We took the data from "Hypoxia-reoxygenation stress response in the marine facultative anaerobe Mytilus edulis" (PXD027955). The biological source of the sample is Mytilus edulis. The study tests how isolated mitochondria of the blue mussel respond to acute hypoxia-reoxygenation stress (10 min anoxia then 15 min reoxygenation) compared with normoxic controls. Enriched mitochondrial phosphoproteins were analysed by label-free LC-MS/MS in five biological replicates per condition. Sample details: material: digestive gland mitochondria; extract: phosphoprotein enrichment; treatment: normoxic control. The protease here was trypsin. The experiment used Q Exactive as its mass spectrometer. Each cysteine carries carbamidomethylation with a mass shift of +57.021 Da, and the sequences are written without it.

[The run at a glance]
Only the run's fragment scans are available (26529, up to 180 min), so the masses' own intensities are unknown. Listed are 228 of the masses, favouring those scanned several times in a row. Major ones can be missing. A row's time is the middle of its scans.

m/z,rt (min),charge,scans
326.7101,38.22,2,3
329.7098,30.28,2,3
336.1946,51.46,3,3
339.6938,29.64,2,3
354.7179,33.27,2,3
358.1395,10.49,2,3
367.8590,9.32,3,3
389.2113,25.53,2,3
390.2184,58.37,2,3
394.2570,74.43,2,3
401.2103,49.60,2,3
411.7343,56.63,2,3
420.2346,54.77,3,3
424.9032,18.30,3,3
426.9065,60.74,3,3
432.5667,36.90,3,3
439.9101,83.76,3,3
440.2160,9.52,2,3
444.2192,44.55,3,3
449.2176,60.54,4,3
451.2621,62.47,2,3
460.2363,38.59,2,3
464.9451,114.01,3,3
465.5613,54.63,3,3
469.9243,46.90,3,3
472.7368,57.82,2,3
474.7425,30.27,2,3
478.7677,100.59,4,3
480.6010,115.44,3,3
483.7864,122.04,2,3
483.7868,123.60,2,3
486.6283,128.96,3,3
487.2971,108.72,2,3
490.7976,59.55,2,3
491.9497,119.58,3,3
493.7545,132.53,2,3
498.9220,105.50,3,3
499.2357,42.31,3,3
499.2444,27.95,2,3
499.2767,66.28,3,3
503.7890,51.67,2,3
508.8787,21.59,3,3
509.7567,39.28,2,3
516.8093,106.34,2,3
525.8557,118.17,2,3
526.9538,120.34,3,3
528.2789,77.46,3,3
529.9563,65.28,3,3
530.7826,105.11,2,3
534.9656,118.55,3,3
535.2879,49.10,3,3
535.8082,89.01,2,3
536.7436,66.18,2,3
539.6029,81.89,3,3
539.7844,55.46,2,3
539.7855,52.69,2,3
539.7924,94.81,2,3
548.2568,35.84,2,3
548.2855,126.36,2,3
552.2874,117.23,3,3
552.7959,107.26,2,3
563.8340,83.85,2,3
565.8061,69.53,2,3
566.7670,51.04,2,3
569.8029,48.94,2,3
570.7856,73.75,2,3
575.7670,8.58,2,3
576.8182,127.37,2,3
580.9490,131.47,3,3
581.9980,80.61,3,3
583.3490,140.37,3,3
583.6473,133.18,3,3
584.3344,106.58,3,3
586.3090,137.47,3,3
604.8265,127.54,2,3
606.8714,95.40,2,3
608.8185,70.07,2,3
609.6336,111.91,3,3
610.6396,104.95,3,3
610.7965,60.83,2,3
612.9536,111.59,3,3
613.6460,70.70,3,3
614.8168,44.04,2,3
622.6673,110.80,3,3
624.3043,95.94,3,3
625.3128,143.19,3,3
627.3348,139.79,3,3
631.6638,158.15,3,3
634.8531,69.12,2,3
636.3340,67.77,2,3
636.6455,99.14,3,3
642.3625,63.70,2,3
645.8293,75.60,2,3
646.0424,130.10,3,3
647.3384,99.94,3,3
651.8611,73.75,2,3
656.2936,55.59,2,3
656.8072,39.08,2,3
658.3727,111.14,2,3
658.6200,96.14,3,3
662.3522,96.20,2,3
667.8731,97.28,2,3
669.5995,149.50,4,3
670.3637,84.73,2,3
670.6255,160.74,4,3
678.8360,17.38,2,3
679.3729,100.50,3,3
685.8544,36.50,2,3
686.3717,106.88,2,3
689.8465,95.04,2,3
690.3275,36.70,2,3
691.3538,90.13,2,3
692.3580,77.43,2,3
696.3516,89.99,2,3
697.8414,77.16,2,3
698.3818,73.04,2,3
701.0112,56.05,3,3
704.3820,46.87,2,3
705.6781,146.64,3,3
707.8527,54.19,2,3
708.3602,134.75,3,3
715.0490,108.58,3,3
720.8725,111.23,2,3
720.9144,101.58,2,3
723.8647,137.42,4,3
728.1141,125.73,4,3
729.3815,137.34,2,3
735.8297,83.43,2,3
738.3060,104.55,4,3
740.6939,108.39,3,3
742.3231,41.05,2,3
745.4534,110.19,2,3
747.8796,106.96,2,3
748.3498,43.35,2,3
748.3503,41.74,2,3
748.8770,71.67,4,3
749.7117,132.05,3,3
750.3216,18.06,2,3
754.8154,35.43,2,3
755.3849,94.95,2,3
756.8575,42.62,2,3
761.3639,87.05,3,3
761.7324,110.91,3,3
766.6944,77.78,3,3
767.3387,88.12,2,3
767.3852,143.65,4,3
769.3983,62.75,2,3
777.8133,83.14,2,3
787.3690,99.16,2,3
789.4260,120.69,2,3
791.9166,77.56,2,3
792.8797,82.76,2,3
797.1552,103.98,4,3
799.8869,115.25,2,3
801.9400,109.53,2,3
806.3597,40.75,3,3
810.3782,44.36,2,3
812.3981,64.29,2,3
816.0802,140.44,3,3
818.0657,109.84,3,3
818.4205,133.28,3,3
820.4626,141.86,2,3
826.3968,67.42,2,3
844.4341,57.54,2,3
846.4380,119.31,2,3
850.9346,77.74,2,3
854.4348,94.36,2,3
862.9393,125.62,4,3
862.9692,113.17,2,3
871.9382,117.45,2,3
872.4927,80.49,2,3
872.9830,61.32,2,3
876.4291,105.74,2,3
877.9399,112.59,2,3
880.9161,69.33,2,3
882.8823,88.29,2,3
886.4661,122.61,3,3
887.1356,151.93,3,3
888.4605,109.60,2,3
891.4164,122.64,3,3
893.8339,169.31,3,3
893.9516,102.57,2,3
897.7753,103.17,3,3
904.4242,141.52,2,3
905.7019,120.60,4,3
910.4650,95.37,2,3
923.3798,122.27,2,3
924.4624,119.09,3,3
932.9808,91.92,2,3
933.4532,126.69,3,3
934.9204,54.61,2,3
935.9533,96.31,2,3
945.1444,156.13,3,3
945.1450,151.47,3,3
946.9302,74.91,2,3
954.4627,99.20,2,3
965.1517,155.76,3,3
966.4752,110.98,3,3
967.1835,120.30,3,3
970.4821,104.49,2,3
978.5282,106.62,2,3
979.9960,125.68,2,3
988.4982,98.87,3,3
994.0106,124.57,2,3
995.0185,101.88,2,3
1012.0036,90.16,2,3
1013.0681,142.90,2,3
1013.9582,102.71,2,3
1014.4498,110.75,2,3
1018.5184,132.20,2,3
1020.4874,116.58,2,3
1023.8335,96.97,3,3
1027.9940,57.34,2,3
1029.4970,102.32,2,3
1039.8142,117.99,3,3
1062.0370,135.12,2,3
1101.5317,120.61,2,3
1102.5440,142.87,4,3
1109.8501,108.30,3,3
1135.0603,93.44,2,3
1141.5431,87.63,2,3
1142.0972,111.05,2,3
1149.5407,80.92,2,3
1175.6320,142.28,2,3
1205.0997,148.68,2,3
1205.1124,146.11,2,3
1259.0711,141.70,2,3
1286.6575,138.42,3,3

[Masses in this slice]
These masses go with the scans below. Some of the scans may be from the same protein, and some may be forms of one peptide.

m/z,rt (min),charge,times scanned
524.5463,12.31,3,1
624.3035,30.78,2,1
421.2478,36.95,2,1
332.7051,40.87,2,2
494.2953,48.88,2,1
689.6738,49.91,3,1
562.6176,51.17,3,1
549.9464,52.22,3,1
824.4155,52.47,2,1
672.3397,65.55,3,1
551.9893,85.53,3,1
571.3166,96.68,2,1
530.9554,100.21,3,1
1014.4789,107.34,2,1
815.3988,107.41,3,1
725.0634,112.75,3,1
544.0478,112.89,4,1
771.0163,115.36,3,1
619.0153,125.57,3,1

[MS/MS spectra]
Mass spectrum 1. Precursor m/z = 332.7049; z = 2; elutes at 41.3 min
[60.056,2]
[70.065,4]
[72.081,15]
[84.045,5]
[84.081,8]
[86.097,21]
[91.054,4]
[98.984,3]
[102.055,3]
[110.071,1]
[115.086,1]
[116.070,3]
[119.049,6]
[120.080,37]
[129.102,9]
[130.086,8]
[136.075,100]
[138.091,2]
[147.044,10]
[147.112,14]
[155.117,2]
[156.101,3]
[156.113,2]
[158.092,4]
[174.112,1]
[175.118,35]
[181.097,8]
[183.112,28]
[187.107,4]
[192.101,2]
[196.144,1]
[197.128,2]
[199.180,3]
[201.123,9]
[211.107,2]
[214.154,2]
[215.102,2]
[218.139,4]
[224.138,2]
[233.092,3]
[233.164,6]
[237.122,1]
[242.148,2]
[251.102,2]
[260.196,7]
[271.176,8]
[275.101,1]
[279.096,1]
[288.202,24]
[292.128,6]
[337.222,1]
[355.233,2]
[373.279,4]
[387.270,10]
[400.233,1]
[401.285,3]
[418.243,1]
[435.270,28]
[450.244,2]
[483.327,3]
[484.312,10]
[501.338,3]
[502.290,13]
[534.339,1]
Identified fragments: -
Hits: unidentified

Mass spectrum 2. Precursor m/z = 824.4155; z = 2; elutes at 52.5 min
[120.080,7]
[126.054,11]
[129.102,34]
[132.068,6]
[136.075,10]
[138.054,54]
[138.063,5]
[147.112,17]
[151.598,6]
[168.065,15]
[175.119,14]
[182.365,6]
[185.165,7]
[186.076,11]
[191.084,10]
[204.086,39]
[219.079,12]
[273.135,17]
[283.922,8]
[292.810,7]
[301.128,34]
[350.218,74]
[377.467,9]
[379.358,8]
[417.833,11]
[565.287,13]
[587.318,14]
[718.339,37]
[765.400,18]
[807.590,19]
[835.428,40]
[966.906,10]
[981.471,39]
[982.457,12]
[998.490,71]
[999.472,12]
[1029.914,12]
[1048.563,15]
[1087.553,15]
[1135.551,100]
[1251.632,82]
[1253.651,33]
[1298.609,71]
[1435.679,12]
Identified fragments: imm. F at 120.080, imm. Y at 136.075, y(1)+ at 175.119, a(2)+ at 185.165, HY-CO internal at 273.135, HY internal at 301.128, b(3)+ at 350.218, y(5)+ at 587.318, y(11)++ at 718.339, y(7)+ at 835.428, y(8)-NH3+ at 981.471, y(8)+ at 998.490, y(9)+ at 1135.551, y(10)+ at 1298.609, y(11)+ at 1435.679
Hits:
- VIHYHYFTPVSER (confidence 99%)
Source protein: Mitochondrial pyruvate carrier-like protein,Mitochondrial pyruvate carrier 1,Probable mitochondrial pyruvate carrier 1 (MEDL_38706, A0A8S3T180)

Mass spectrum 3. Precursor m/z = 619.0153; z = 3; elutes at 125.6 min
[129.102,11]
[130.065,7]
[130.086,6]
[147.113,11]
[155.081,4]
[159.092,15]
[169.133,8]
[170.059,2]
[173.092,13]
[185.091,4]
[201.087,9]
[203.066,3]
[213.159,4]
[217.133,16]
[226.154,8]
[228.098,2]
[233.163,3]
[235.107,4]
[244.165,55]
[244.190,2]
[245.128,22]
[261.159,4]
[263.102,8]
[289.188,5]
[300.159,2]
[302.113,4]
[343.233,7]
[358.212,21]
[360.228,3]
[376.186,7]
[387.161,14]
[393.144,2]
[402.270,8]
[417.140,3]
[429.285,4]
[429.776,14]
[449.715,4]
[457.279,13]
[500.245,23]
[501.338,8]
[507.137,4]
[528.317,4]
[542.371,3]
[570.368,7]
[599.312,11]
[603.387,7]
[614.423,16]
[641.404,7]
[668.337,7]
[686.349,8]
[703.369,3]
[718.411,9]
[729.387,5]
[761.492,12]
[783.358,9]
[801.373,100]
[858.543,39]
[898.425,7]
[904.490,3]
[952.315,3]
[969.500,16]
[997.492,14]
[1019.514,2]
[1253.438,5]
Identified fragments: y(1)-H2O+ at 129.102, y(1)-NH3+ at 130.086, y(1)+ at 147.113, SD internal at 203.066, LV internal at 213.159, PF-CO internal at 217.133, FI-CO internal at 233.163, PF internal at 245.128, FI internal at 261.159, y(3)+ at 289.188, b(5)++ at 300.159, PFI internal at 358.212, FIV internal at 360.228, b(3)+ at 387.161, y(4)+ at 402.270, y(8)++ at 429.776, b(8)++ at 449.715, VPFI internal at 457.279, b(4)+ at 500.245, y(5)+ at 501.338, PFIVI internal at 570.368, b(5)+ at 599.312, y(6)+ at 614.423, PFIVIA internal at 641.404, b(6)-H2O+ at 668.337, b(6)+ at 686.349, y(7)+ at 761.492, b(7)-H2O+ at 783.358, b(7)+ at 801.373, y(8)+ at 858.543, b(8)+ at 898.425, a(9)+ at 969.500, b(9)+ at 997.492
Hits:
- RDDLVSDPVPFIVIAAK (confidence 99%)
Source protein: Uncharacterized protein (MEDL_33236, A0A8S3SGX1)

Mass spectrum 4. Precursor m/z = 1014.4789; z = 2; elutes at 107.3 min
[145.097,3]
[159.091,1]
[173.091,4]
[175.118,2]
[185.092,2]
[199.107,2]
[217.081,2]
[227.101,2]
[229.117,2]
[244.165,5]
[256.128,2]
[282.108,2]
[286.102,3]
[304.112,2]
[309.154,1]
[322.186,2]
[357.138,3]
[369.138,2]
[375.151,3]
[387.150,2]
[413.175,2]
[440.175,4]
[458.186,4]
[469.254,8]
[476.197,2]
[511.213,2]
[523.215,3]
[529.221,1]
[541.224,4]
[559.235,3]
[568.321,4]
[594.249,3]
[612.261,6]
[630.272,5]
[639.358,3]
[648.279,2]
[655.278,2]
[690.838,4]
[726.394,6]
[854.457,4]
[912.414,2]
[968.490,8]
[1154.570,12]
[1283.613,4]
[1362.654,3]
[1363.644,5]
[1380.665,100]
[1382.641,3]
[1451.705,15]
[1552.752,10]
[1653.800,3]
Identified fragments: a(2)+ at 145.097, imm. W at 159.091, b(2)+ at 173.091, y(1)+ at 175.118, PE-CO internal at 199.107, DT internal at 217.081, PE internal at 227.101, SDT-H2O internal at 286.102, SDT internal at 304.112, y(2)+ at 322.186, b(4)-H2O+ at 357.138, b(4)+ at 375.151, b(5)-H2O+ at 458.186, y(3)+ at 469.254, b(5)+ at 476.197, b(6)-H2O+ at 559.235, y(4)+ at 568.321, b(7)-H2O+ at 630.272, y(5)+ at 639.358, b(7)+ at 648.279, PEWNQ internal at 655.278, y(11)++ at 690.838, y(6)+ at 726.394, y(7)+ at 854.457, y(8)+ at 968.490, y(9)+ at 1154.570, y(10)+ at 1283.613, y(11)-H2O+ at 1362.654, y(11)-NH3+ at 1363.644, y(11)+ at 1380.665, y(12)+ at 1451.705, y(13)+ at 1552.752, y(14)+ at 1653.800
Hits:
- TASDTTAPEWNQSAVFFR (confidence 99%)
Source protein: CAPN5 (MEDL_49413, A0A8S3U057)

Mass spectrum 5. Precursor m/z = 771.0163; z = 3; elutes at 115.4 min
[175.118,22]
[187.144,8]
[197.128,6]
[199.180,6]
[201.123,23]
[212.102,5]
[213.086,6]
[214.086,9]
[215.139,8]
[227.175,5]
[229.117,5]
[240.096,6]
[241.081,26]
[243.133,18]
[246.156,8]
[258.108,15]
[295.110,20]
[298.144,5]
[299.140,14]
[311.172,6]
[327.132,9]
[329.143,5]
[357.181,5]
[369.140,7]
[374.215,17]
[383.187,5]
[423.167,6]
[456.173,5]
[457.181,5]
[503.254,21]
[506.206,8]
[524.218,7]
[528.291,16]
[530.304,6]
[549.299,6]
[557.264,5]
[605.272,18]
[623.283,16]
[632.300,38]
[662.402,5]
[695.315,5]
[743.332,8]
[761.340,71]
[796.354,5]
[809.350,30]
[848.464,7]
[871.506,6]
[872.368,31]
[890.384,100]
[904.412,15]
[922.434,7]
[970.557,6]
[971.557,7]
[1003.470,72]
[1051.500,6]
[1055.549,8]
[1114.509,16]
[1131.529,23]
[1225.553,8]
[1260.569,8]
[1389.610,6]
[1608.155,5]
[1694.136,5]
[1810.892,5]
Identified fragments: y(1)+ at 175.118, TV internal at 201.123, LE-CO internal at 215.139, DL internal at 229.117, EQ-H2O internal at 240.096, LE internal at 243.133, y(2)+ at 246.156, EQ internal at 258.108, b(2)+ at 295.110, EQA internal at 329.143, y(3)+ at 374.215, b(3)+ at 423.167, y(4)+ at 503.254, b(4)-H2O+ at 506.206, b(4)+ at 524.218, y(9)-H2O++ at 557.264, b(5)-H2O+ at 605.272, b(5)+ at 623.283, y(5)+ at 632.300, y(11)++ at 695.315, y(6)-H2O+ at 743.332, y(6)+ at 761.340, b(7)+ at 809.350, y(7)-H2O+ at 872.368, y(7)+ at 890.384, b(8)-H2O+ at 904.412, b(8)+ at 922.434, y(8)+ at 1003.470, y(9)-NH3+ at 1114.509, y(9)+ at 1131.529, y(10)+ at 1260.569, y(11)+ at 1389.610
Hits:
- FM(ox)QTVADLEEQLEEEEQAR (confidence 99%)
Source protein: MYH9s (MEDL_12485, A0A8S3QQ76)

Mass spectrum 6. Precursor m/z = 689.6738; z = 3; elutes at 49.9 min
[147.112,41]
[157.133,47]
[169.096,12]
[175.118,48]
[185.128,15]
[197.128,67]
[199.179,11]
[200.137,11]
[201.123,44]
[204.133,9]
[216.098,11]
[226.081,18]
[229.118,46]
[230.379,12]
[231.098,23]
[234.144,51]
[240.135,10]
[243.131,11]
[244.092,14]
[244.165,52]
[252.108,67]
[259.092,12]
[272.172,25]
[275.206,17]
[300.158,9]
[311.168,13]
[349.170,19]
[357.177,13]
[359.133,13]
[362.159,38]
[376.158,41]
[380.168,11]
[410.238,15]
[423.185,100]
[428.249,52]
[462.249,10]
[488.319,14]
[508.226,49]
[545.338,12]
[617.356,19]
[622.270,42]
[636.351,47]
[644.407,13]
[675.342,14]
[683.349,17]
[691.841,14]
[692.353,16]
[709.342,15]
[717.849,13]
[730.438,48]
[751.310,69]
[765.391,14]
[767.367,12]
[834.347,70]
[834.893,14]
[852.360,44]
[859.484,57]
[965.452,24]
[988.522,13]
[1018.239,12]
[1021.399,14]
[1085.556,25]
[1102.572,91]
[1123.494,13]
Identified fragments: y(1)+ at 147.112, NE-CO internal at 216.098, NE-H2O internal at 226.081, ET internal at 231.098, EL internal at 243.131, NE internal at 244.092, b(2)+ at 252.108, EE internal at 259.092, y(2)+ at 275.206, LNE internal at 357.177, b(3)-H2O+ at 362.159, b(6)++ at 376.158, b(3)+ at 380.168, y(4)+ at 488.319, b(4)+ at 508.226, y(5)+ at 617.356, b(5)+ at 622.270, y(6)+ at 730.438, b(6)+ at 751.310, b(7)-H2O+ at 834.347, b(7)+ at 852.360, y(7)+ at 859.484, b(8)+ at 965.452, y(8)+ at 988.522, y(9)-NH3+ at 1085.556, y(9)+ at 1102.572
Hits:
- HNQQNETLNEELENVKK (confidence 99%)
Source protein: MYH9s (MEDL_12485, A0A8S3QQ76)

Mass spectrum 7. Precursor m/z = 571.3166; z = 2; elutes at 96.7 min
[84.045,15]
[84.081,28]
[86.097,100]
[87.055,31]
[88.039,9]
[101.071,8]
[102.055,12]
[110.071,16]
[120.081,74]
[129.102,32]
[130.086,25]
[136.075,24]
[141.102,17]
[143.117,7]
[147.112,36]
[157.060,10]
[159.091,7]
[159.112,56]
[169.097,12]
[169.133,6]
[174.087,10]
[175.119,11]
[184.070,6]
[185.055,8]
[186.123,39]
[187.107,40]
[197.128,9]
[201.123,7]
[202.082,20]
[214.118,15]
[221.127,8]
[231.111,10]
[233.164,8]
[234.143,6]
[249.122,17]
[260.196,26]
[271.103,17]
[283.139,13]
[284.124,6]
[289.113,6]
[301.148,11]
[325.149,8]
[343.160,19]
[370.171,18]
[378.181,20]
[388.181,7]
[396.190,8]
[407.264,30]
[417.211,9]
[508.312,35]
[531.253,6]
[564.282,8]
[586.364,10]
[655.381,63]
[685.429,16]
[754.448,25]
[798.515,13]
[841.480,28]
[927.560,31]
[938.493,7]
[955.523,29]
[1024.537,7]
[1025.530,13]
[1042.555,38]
Identified fragments: imm. K-NH3 at 84.081, imm. L/I at 86.097, imm. N at 87.055, imm. F at 120.081, y(1)-H2O+ at 129.102, y(1)-NH3+ at 130.086, y(1)+ at 147.112, a(2)+ at 159.112, b(2)-H2O+ at 169.097, SN-CO internal at 174.087, SN-H2O internal at 184.070, b(2)+ at 187.107, SN internal at 202.082, FT-CO internal at 221.127, FT-H2O internal at 231.111, FT internal at 249.122, y(2)+ at 260.196, SNS-H2O internal at 271.103, b(3)-H2O+ at 283.139, b(3)-NH3+ at 284.124, SNS internal at 289.113, b(3)+ at 301.148, b(4)-H2O+ at 370.171, FTF-H2O internal at 378.181, b(4)+ at 388.181, FTF internal at 396.190, y(3)+ at 407.264, y(4)+ at 508.312, y(5)+ at 655.381, y(6)+ at 754.448, y(7)+ at 841.480, y(8)-NH3+ at 938.493, y(8)+ at 955.523, y(9)-H2O+ at 1024.537, y(9)-NH3+ at 1025.530, y(9)+ at 1042.555
Hits:
- VSNSVFTFLK (confidence 99%)
Source protein: NADH dehydrogenase [ubiquinone] 1 alpha subcomplex assembly factor 3 (MEDL_40076, A0A8S3T0F1)

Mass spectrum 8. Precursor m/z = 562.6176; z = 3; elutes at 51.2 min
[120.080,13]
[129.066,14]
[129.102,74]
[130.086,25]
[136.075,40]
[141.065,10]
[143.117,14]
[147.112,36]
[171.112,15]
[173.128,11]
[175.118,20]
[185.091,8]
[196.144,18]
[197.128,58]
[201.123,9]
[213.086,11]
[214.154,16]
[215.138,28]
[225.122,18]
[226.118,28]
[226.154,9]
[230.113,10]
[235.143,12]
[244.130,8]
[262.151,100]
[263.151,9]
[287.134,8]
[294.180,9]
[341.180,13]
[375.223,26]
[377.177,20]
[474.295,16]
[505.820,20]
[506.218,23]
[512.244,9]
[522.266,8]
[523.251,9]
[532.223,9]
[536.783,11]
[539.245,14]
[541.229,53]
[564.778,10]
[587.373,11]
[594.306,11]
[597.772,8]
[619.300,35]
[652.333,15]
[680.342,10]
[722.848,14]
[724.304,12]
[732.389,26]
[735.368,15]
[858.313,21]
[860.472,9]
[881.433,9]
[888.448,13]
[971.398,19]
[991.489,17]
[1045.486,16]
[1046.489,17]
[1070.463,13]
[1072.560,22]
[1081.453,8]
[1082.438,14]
Identified fragments: y(1)-H2O+ at 129.102, y(1)-NH3+ at 130.086, y(1)+ at 147.112, a(2)+ at 214.154, b(2)-NH3+ at 225.122, y(2)-H2O+ at 244.130, y(3)+ at 375.223, y(4)+ at 474.295, b(11)-H2O++ at 541.229, y(10)++ at 564.778, y(5)+ at 587.373, b(12)-H2O++ at 597.772, y(14)++ at 722.848, y(9)+ at 991.489, b(11)-H2O+ at 1081.453, b(11)-NH3+ at 1082.438
Hits:
- QLGGTTHSDSDIVIDK (confidence 90%)
Source protein: NADH dehydrogenase [ubiquinone] 1 alpha subcomplex assembly factor 3 (MEDL_40076, A0A8S3T0F1)

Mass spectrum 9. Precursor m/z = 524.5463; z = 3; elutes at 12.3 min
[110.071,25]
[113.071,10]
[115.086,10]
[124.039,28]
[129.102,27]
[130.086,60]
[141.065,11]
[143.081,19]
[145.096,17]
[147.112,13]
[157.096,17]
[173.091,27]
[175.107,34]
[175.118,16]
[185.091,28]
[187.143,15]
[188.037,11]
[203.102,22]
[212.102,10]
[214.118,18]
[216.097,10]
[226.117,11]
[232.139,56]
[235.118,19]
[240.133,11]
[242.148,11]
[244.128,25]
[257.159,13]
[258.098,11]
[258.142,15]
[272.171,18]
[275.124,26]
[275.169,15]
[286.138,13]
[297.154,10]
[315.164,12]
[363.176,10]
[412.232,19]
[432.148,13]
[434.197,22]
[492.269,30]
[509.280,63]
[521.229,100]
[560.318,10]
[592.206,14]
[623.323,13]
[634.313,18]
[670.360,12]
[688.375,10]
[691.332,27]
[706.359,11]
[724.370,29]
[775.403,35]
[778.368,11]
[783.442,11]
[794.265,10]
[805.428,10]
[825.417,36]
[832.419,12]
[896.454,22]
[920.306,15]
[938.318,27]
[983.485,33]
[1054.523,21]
Identified fragments: imm. H at 110.071, y(1)+ at 175.118, y(2)+ at 232.139, SGL-H2O internal at 240.133, SGL internal at 258.142, b(2)+ at 275.124, b(8)-H2O++ at 432.148, y(4)+ at 434.197, y(5)+ at 521.229, b(5)+ at 592.206, y(6)+ at 634.313, y(7)+ at 691.332, y(8)+ at 778.368, b(7)+ at 794.265, b(9)-H2O+ at 920.306, b(9)+ at 938.318
Hits:
- HHSDDSDSGLSSDGR (confidence 99%)
Source protein: Uncharacterized protein (MEDL_33236, A0A8S3SGX1)

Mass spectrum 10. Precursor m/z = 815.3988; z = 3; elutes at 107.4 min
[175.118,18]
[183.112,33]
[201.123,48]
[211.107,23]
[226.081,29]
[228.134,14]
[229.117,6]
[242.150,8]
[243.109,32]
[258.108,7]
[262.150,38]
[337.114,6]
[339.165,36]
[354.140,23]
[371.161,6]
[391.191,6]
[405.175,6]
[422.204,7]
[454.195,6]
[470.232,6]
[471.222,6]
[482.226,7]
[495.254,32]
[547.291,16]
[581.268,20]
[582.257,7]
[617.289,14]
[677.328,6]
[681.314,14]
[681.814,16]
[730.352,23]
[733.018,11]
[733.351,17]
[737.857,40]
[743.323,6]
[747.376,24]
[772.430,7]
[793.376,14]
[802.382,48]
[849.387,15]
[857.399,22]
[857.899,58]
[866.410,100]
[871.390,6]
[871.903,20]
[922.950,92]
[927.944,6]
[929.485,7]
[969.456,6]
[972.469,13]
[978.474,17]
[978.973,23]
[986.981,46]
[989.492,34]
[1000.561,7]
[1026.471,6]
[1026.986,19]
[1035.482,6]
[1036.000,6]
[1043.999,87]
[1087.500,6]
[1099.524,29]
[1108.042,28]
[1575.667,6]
Identified fragments: y(1)+ at 175.118, a(2)+ at 201.123, b(2)-H2O+ at 211.107, VQ internal at 228.134, b(2)+ at 229.117, QI internal at 242.150, QN internal at 243.109, QE internal at 258.108, y(2)+ at 262.150, b(3)-H2O+ at 339.165, y(3)+ at 391.191, b(4)-NH3+ at 454.195, VQNQ internal at 470.232, b(4)+ at 471.222, y(8)++ at 495.254, y(4)+ at 547.291, b(5)-H2O+ at 581.268, b(5)-NH3+ at 582.257, y(10)++ at 617.289, y(11)++ at 681.314, y(11)++ 13C at 681.814, y(6)-NH3+ at 730.352, y(12)++ at 737.857, y(6)+ at 747.376, y(13)-H2O++ at 793.376, y(13)++ at 802.382, y(14)-H2O++ at 857.399, y(14)-NH3++ at 857.899, y(14)++ at 866.410, y(15)++ at 922.950, b(8)+ at 969.456, y(8)-NH3+ at 972.469, y(16)-NH3++ at 978.474, y(16)-NH3++ 13C at 978.973, y(16)++ at 986.981, y(8)+ at 989.492, b(17)++ at 1026.986, y(17)-NH3++ at 1035.482, y(17)++ at 1043.999, y(9)-NH3+ at 1087.500, y(18)-NH3++ at 1099.524, y(18)++ at 1108.042
Hits:
- EVQNQIQELQEDLEAERESR at M+1 (confidence 99%)
Source protein: MYH9s (MEDL_12485, A0A8S3QQ76)

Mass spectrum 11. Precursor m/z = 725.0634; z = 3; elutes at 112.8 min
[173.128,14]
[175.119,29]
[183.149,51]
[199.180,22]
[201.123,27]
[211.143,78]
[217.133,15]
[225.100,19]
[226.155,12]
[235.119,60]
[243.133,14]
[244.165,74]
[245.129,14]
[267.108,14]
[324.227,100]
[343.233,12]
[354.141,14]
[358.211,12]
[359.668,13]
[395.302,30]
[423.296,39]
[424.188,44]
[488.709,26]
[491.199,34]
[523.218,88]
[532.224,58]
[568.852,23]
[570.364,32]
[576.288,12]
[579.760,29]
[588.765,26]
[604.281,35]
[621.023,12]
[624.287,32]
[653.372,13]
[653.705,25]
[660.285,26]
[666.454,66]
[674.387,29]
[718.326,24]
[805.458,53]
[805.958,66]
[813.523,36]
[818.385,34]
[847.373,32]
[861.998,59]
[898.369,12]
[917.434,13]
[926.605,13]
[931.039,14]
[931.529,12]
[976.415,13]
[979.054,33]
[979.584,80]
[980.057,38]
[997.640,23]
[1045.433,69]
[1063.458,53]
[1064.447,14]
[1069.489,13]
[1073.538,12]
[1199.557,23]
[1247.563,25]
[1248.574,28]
Identified fragments: SL-CO internal at 173.128, PL-CO internal at 183.149, SL internal at 201.123, PL internal at 211.143, FP-CO internal at 217.133, b(2)+ at 225.100, y(2)-H2O+ at 226.155, y(2)+ at 244.165, FP internal at 245.129, HE internal at 267.108, PLL internal at 324.227, y(3)+ at 343.233, b(3)+ at 354.141, LFP internal at 358.211, b(6)++ at 359.668, PLLV internal at 423.296, b(7)++ at 424.188, b(8)++ at 488.709, b(4)+ at 491.199, b(9)-H2O++ at 523.218, b(9)++ at 532.224, a(5)+ at 576.288, b(10)-H2O++ at 579.760, b(10)++ at 588.765, b(5)+ at 604.281, b(11)++ at 624.287, y(6)+ at 666.454, b(6)+ at 718.326, y(7)+ at 813.523, b(7)+ at 847.373, y(8)+ at 926.605, b(8)+ at 976.415, y(9)+ at 997.640, b(9)-H2O+ at 1045.433, b(11)+ at 1247.563, b(11)+ 13C at 1248.574
Hits:
- SHEHINEESLALFPLLVPK (confidence 99%)
Source protein: NADH dehydrogenase [ubiquinone] 1 alpha subcomplex assembly factor 3 (MEDL_40076, A0A8S3T0F1)

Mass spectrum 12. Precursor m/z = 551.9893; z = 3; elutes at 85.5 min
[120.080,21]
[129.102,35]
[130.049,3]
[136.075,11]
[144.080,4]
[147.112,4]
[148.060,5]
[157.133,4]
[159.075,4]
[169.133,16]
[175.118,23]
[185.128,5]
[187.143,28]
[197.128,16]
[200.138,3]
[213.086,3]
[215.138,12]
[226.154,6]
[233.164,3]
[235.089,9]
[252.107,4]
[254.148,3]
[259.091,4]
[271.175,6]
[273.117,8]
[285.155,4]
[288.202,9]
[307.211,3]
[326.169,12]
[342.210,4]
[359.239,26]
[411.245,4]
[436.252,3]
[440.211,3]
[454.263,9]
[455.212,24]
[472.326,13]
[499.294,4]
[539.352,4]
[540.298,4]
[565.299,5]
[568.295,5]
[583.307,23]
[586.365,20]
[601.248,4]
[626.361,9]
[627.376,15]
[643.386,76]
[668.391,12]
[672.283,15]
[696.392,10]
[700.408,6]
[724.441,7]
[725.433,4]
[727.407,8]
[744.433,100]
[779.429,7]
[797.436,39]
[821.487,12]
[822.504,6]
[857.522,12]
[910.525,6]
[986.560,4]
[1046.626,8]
Identified fragments: IA-CO internal at 157.133, TG internal at 159.075, y(1)+ at 175.118, IA internal at 185.128, a(2)+ at 187.143, b(2)-H2O+ at 197.128, b(2)+ at 215.138, KP internal at 226.154, EE internal at 259.091, y(2)-NH3+ at 271.175, TGN internal at 273.117, GNI internal at 285.155, y(2)+ at 288.202, PVE internal at 326.169, y(3)-NH3+ at 342.210, y(3)+ at 359.239, KPVE internal at 454.263, PVEE internal at 455.212, y(4)+ at 472.326, b(5)+ at 539.352, PVEEI internal at 568.295, b(11)-NH3++ at 583.307, y(5)+ at 586.365, y(6)-NH3+ at 626.361, y(6)+ at 643.386, b(6)+ at 668.391, y(7)-NH3+ at 727.407, y(7)+ at 744.433, b(7)-H2O+ at 779.429, b(7)+ at 797.436, y(8)+ at 857.522, b(8)+ at 910.525, y(9)+ at 986.560
Hits:
- TLKPVEEITGNIAIR (confidence 99%)
Source protein: Large ribosomal subunit protein mL40 (MEDL_14018, A0A8S3QUU8)

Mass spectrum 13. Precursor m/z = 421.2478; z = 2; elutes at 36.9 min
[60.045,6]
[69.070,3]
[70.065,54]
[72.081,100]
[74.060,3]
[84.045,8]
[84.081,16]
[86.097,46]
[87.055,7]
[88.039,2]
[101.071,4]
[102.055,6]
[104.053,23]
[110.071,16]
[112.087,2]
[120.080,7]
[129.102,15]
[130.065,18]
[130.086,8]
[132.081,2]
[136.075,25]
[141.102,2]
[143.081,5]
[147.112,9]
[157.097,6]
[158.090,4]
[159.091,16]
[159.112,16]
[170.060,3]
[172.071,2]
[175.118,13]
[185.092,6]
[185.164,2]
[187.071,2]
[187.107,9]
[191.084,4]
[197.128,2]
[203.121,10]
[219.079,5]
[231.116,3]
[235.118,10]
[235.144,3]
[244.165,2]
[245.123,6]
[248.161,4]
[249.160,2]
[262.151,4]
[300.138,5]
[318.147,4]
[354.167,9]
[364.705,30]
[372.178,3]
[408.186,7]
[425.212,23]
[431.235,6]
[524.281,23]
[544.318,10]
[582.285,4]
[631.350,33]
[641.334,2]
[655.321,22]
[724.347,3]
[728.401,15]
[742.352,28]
Identified fragments: imm. S at 60.045, imm. P at 70.065, imm. Q-NH3 at 84.045, imm. L/I at 86.097, imm. Q at 101.071, imm. R-NH3 at 112.087, y(1)-NH3+ at 158.090, y(1)+ at 175.118, y(6)++ at 364.705, y(3)+ at 431.235, y(4)+ at 544.318, y(5)+ at 631.350, y(6)+ at 728.401
Hits:
- IPSLQQR (confidence 99%)
Source protein: NADH dehydrogenase [ubiquinone] 1 alpha subcomplex assembly factor 3 (MEDL_40076, A0A8S3T0F1)

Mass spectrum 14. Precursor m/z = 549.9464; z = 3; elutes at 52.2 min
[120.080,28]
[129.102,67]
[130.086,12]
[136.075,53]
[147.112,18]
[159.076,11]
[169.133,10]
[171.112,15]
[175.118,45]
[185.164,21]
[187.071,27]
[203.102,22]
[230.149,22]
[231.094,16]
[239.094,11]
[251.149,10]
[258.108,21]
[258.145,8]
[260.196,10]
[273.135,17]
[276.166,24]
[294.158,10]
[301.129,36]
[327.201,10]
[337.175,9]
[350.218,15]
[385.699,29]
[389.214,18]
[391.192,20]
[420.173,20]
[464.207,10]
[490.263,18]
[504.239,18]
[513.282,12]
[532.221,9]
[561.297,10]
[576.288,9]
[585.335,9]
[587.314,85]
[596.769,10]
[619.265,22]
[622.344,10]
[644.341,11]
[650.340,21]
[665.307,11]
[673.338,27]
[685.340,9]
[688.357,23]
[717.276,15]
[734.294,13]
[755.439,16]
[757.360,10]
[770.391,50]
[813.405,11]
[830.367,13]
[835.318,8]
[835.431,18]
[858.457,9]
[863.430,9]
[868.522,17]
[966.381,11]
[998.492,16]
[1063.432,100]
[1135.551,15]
The same neutral mass as scan 2, in a different charge state and at about the same time. The peaks in common include scan 2's b(3)+, y(1)+, y(5)+, y(7)+, y(8)+ and y(9)+.
Identified fragments: imm. F at 120.080, imm. Y at 136.075, y(1)+ at 175.118, a(2)+ at 185.164, y(5)++ at 294.158, b(3)+ at 350.218, y(3)+ at 391.192, y(4)+ at 490.263, b(4)+ at 513.282, y(5)+ at 587.314, a(5)+ at 622.344, b(5)+ at 650.340, y(6)+ at 688.357, b(6)+ at 813.405, y(7)+ at 835.431, y(8)+ at 998.492, y(9)+ at 1135.551
Hits:
- VIHYHYFTPVSER (confidence 99%)
Source protein: Mitochondrial pyruvate carrier-like protein,Mitochondrial pyruvate carrier 1,Probable mitochondrial pyruvate carrier 1 (MEDL_38706, A0A8S3T180)

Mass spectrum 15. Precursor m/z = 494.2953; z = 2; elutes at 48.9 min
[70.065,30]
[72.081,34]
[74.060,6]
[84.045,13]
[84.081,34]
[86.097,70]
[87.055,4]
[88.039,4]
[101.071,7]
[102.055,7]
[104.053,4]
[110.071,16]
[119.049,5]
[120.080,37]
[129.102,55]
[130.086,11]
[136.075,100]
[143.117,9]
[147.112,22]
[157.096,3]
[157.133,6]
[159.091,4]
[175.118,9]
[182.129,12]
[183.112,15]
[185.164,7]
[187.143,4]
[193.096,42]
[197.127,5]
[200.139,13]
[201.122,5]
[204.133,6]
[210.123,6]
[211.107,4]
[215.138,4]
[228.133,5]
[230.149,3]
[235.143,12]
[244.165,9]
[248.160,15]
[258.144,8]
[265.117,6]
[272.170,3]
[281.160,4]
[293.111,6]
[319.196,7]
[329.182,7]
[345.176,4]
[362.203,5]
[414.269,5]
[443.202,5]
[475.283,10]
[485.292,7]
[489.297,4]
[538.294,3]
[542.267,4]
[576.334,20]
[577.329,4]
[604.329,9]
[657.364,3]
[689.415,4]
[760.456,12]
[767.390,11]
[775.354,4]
Identified fragments: imm. V at 72.081, imm. T at 74.060, imm. Q-NH3 at 84.045, imm. K-NH3 at 84.081, imm. L/I at 86.097, a(1)+ at 101.071, y(1)-H2O+ at 129.102, y(1)-NH3+ at 130.086, y(1)+ at 147.112, a(2)+ at 200.139, b(2)-H2O+ at 210.123, b(2)-NH3+ at 211.107, b(2)+ at 228.133, y(2)-H2O+ at 230.149, y(2)+ at 248.160, ISG internal at 258.144, b(3)-H2O+ at 281.160, y(3)+ at 319.196, AISG internal at 329.182, y(4)-H2O+ at 414.269, precursor-H2O++ at 485.292, y(5)+ at 489.297, b(6)-H2O+ at 538.294, y(6)+ at 576.334, y(7)+ at 689.415, y(8)+ at 760.456
Hits:
- QVAISGLATK (confidence 99%)
Source protein: TRIM2_3 (MEDL_69181, A0A8S3VKY4)
Probable second peptide in the scan: GYYELNTK (2+, m/z 494.24): y(3)+ at 362.203, y(4)+ at 475.283, y(5)+ at 604.329, y(6)+ at 767.390

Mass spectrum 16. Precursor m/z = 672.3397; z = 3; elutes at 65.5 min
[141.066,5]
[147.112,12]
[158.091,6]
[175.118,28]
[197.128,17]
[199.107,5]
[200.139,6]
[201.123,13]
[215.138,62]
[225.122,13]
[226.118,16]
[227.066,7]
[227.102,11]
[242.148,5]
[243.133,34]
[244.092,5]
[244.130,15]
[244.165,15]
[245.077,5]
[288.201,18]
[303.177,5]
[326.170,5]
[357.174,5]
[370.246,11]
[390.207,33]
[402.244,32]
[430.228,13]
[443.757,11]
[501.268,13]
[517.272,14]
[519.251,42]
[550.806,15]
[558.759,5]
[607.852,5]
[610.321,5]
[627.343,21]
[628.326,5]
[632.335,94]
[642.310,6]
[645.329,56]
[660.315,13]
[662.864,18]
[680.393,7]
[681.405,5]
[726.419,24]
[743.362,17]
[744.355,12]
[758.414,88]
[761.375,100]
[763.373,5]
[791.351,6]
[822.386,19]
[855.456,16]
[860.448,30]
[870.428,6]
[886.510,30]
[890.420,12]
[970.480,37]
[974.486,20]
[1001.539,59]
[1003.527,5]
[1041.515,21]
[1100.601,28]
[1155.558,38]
Identified fragments: y(1)-NH3+ at 158.091, y(1)+ at 175.118, EL-CO internal at 215.138, EL-H2O internal at 225.122, ED-H2O internal at 227.066, LQ internal at 242.148, EL internal at 243.133, ED internal at 245.077, y(2)+ at 303.177, QEV internal at 357.174, b(3)+ at 370.246, y(3)+ at 390.207, y(4)+ at 519.251, b(5)-NH3+ at 610.321, b(5)+ at 627.343, y(5)+ at 632.335, b(6)+ at 726.419, y(6)-H2O+ at 743.362, y(6)-NH3+ at 744.355, y(6)+ at 761.375, b(7)+ at 855.456, y(7)+ at 860.448, b(8)+ at 970.480, y(8)+ at 974.486, b(9)+ at 1041.515, b(10)+ at 1155.558
Hits:
- KLQQEVEDANVELESQR (confidence 99%)
Source protein: MYH9s (MEDL_12485, A0A8S3QQ76)

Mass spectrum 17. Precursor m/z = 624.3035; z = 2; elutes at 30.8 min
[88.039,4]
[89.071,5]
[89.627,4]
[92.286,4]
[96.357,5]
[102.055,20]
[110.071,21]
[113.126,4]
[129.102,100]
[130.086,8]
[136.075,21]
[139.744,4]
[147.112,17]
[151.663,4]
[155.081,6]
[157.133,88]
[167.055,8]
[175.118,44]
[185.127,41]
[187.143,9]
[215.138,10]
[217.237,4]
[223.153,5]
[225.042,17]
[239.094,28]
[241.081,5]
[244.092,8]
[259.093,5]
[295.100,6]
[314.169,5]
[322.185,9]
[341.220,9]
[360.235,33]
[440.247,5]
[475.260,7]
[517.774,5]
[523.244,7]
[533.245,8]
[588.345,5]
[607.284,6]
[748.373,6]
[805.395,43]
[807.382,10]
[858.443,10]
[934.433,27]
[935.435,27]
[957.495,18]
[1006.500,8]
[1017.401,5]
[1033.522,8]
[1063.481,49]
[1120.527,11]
Identified fragments: imm. D at 88.039, imm. E at 102.055, a(2)+ at 157.133, y(1)+ at 175.118, b(2)+ at 185.127, EE-H2O internal at 241.081, EE internal at 259.093, b(3)+ at 314.169, y(3)+ at 360.235, y(4)+ at 475.260, y(5)+ at 588.345, y(6)+ at 748.373, y(7)+ at 805.395, y(8)+ at 934.433, y(8)+ 13C at 935.435, y(9)+ at 1063.481
Hits:
- AIEEGCLDGKR (confidence 99%)
Source protein: SpeB (MEDL_32704, A0A8S3SEB4)

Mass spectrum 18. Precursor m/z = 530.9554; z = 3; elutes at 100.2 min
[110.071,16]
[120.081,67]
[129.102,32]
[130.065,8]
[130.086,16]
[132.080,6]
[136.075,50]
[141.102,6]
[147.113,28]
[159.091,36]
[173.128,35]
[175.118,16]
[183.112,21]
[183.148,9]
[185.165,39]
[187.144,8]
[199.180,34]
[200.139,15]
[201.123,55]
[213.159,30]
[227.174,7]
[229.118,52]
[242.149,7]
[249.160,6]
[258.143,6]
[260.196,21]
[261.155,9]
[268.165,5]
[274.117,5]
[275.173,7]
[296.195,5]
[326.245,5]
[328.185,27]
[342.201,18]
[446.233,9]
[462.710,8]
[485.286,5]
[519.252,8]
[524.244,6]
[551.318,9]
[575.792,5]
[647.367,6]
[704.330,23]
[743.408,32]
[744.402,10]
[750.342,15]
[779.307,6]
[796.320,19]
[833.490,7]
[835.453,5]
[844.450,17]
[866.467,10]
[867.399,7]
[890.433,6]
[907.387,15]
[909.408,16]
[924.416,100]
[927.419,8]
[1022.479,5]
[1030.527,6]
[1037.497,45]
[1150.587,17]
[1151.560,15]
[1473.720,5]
Identified fragments: y(1)-H2O+ at 129.102, y(1)-NH3+ at 130.086, imm. Y at 136.075, y(1)+ at 147.113, a(2)+ at 201.123, b(2)+ at 229.118, y(2)+ at 261.155, LVI internal at 326.245, DLV internal at 328.185, b(3)+ at 342.201, y(8)++ at 462.710, y(9)++ at 519.252, y(10)++ at 575.792, y(6)+ at 704.330, y(7)+ at 867.399, y(8)-NH3+ at 907.387, y(8)+ at 924.416, y(9)+ at 1037.497, y(10)+ at 1150.587
Hits:
- LDLVIIGYGDRDNK (confidence 99%)
Source protein: NADH dehydrogenase [ubiquinone] 1 alpha subcomplex assembly factor 3 (MEDL_40076, A0A8S3T0F1)

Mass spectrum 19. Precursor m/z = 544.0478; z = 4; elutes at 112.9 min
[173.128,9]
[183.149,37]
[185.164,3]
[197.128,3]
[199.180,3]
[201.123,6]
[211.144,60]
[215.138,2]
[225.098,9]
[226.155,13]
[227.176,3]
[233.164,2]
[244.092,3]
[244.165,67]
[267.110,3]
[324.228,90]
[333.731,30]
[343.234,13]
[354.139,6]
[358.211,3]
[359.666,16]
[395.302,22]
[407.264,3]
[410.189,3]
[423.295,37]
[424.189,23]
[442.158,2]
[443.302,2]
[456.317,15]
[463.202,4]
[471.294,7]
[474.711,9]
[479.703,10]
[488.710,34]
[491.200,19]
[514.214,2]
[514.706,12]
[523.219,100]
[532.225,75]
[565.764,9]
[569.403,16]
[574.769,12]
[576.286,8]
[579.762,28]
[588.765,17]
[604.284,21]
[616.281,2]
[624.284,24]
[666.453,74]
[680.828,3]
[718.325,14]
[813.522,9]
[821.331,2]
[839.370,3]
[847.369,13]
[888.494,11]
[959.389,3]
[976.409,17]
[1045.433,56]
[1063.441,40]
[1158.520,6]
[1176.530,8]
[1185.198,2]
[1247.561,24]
The same neutral mass as scan 11, in a different charge state and at about the same time. Shared peaks include scan 11's b(9)++, b(10)++, b(11)+, b(11)++, y(2)+, y(3)+, y(6)+ and y(7)+.
Identified fragments: SL-CO internal at 173.128, PL-CO internal at 183.149, VP internal at 197.128, LL-CO internal at 199.180, SL internal at 201.123, PL internal at 211.144, b(2)+ at 225.098, y(2)-H2O+ at 226.155, LL internal at 227.176, NE internal at 244.092, y(2)+ at 244.165, HE internal at 267.110, PLL internal at 324.228, y(6)++ at 333.731, y(3)+ at 343.234, b(3)+ at 354.139, LFP internal at 358.211, b(6)++ at 359.666, y(7)++ at 407.264, PLLV internal at 423.295, b(7)++ at 424.189, y(4)+ at 456.317, a(4)+ at 463.202, LFPL internal at 471.294, b(8)-H2O++ at 479.703, b(8)++ at 488.710, b(4)+ at 491.200, b(9)-H2O++ at 523.219, b(9)++ at 532.225, y(5)+ at 569.403, a(5)+ at 576.286, b(10)-H2O++ at 579.762, b(10)++ at 588.765, b(5)+ at 604.284, b(11)++ at 624.284, y(6)+ at 666.453, b(12)++ at 680.828, b(6)+ at 718.325, y(7)+ at 813.522, b(7)+ at 847.369, b(8)-NH3+ at 959.389, b(8)+ at 976.409, b(9)-H2O+ at 1045.433, b(9)+ at 1063.441, b(10)-H2O+ at 1158.520, b(10)+ at 1176.530, b(11)+ at 1247.561
Hits:
- SHEHINEESLALFPLLVPK (confidence 99%)
Source protein: NADH dehydrogenase [ubiquinone] 1 alpha subcomplex assembly factor 3 (MEDL_40076, A0A8S3T0F1)

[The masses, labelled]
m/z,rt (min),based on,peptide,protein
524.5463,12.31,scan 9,HHSDDSDSGLSSDGR,Uncharacterized protein (A0A8S3SGX1)
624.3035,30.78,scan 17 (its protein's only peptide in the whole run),AIEEGCLDGKR,SpeB (A0A8S3SEB4) (rests on one peptide)
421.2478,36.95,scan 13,IPSLQQR,NADH dehydrogenase [ubiquinone] 1 alpha subcomplex assembly factor 3 (A0A8S3T0F1)
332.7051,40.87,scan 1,unknown,-
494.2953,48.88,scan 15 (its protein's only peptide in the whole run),QVAISGLATK,TRIM2_3 (A0A8S3VKY4) (rests on one peptide)
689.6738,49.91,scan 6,HNQQNETLNEELENVKK,MYH9s (A0A8S3QQ76)
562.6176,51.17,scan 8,QLGGTTHSDSDIVIDK,NADH dehydrogenase [ubiquinone] 1 alpha subcomplex assembly factor 3 (A0A8S3T0F1)
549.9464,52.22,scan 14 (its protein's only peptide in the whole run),VIHYHYFTPVSER,"Mitochondrial pyruvate carrier-like protein,Mitochondrial pyruvate carrier 1,Probable mitochondrial pyruvate carrier 1 (A0A8S3T180) (rests on one peptide)"
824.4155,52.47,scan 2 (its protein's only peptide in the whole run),VIHYHYFTPVSER,"Mitochondrial pyruvate carrier-like protein,Mitochondrial pyruvate carrier 1,Probable mitochondrial pyruvate carrier 1 (A0A8S3T180) (rests on one peptide)"
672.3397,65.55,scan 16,KLQQEVEDANVELESQR,MYH9s (A0A8S3QQ76)
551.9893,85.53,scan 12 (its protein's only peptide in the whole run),TLKPVEEITGNIAIR,Large ribosomal subunit protein mL40 (A0A8S3QUU8) (rests on one peptide)
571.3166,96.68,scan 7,VSNSVFTFLK,NADH dehydrogenase [ubiquinone] 1 alpha subcomplex assembly factor 3 (A0A8S3T0F1)
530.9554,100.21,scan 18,LDLVIIGYGDRDNK,NADH dehydrogenase [ubiquinone] 1 alpha subcomplex assembly factor 3 (A0A8S3T0F1)
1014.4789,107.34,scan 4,TASDTTAPEWNQSAVFFR,CAPN5 (A0A8S3U057)
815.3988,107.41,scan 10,EVQNQIQELQEDLEAERESR at M+1,MYH9s (A0A8S3QQ76)
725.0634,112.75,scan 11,SHEHINEESLALFPLLVPK,NADH dehydrogenase [ubiquinone] 1 alpha subcomplex assembly factor 3 (A0A8S3T0F1)
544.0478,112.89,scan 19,SHEHINEESLALFPLLVPK,NADH dehydrogenase [ubiquinone] 1 alpha subcomplex assembly factor 3 (A0A8S3T0F1)
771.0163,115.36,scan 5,FM(ox)QTVADLEEQLEEEEQAR,MYH9s (A0A8S3QQ76)
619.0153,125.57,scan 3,RDDLVSDPVPFIVIAAK,Uncharacterized protein (A0A8S3SGX1)

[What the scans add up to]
- Scans 3 and 9: 2 peptides of Uncharacterized protein (MEDL_33236, A0A8S3SGX1). These scans cover residues 132-148 and 290-304 of its 342 residues.
- Scans 5, 6, 10 and 16: 4 peptides of MYH9s (MEDL_12485, A0A8S3QQ76). These scans cover residues 962-980, 1129-1148, 1215-1231 and 1438-1454 of its 1944 residues.
- Scans 7, 8, 11, 13, 18 and 19: 5 peptides of NADH dehydrogenase [ubiquinone] 1 alpha subcomplex assembly factor 3 (MEDL_40076, A0A8S3T0F1). These scans cover residues 84-126, 204-219 and 229-235 of its 265 residues.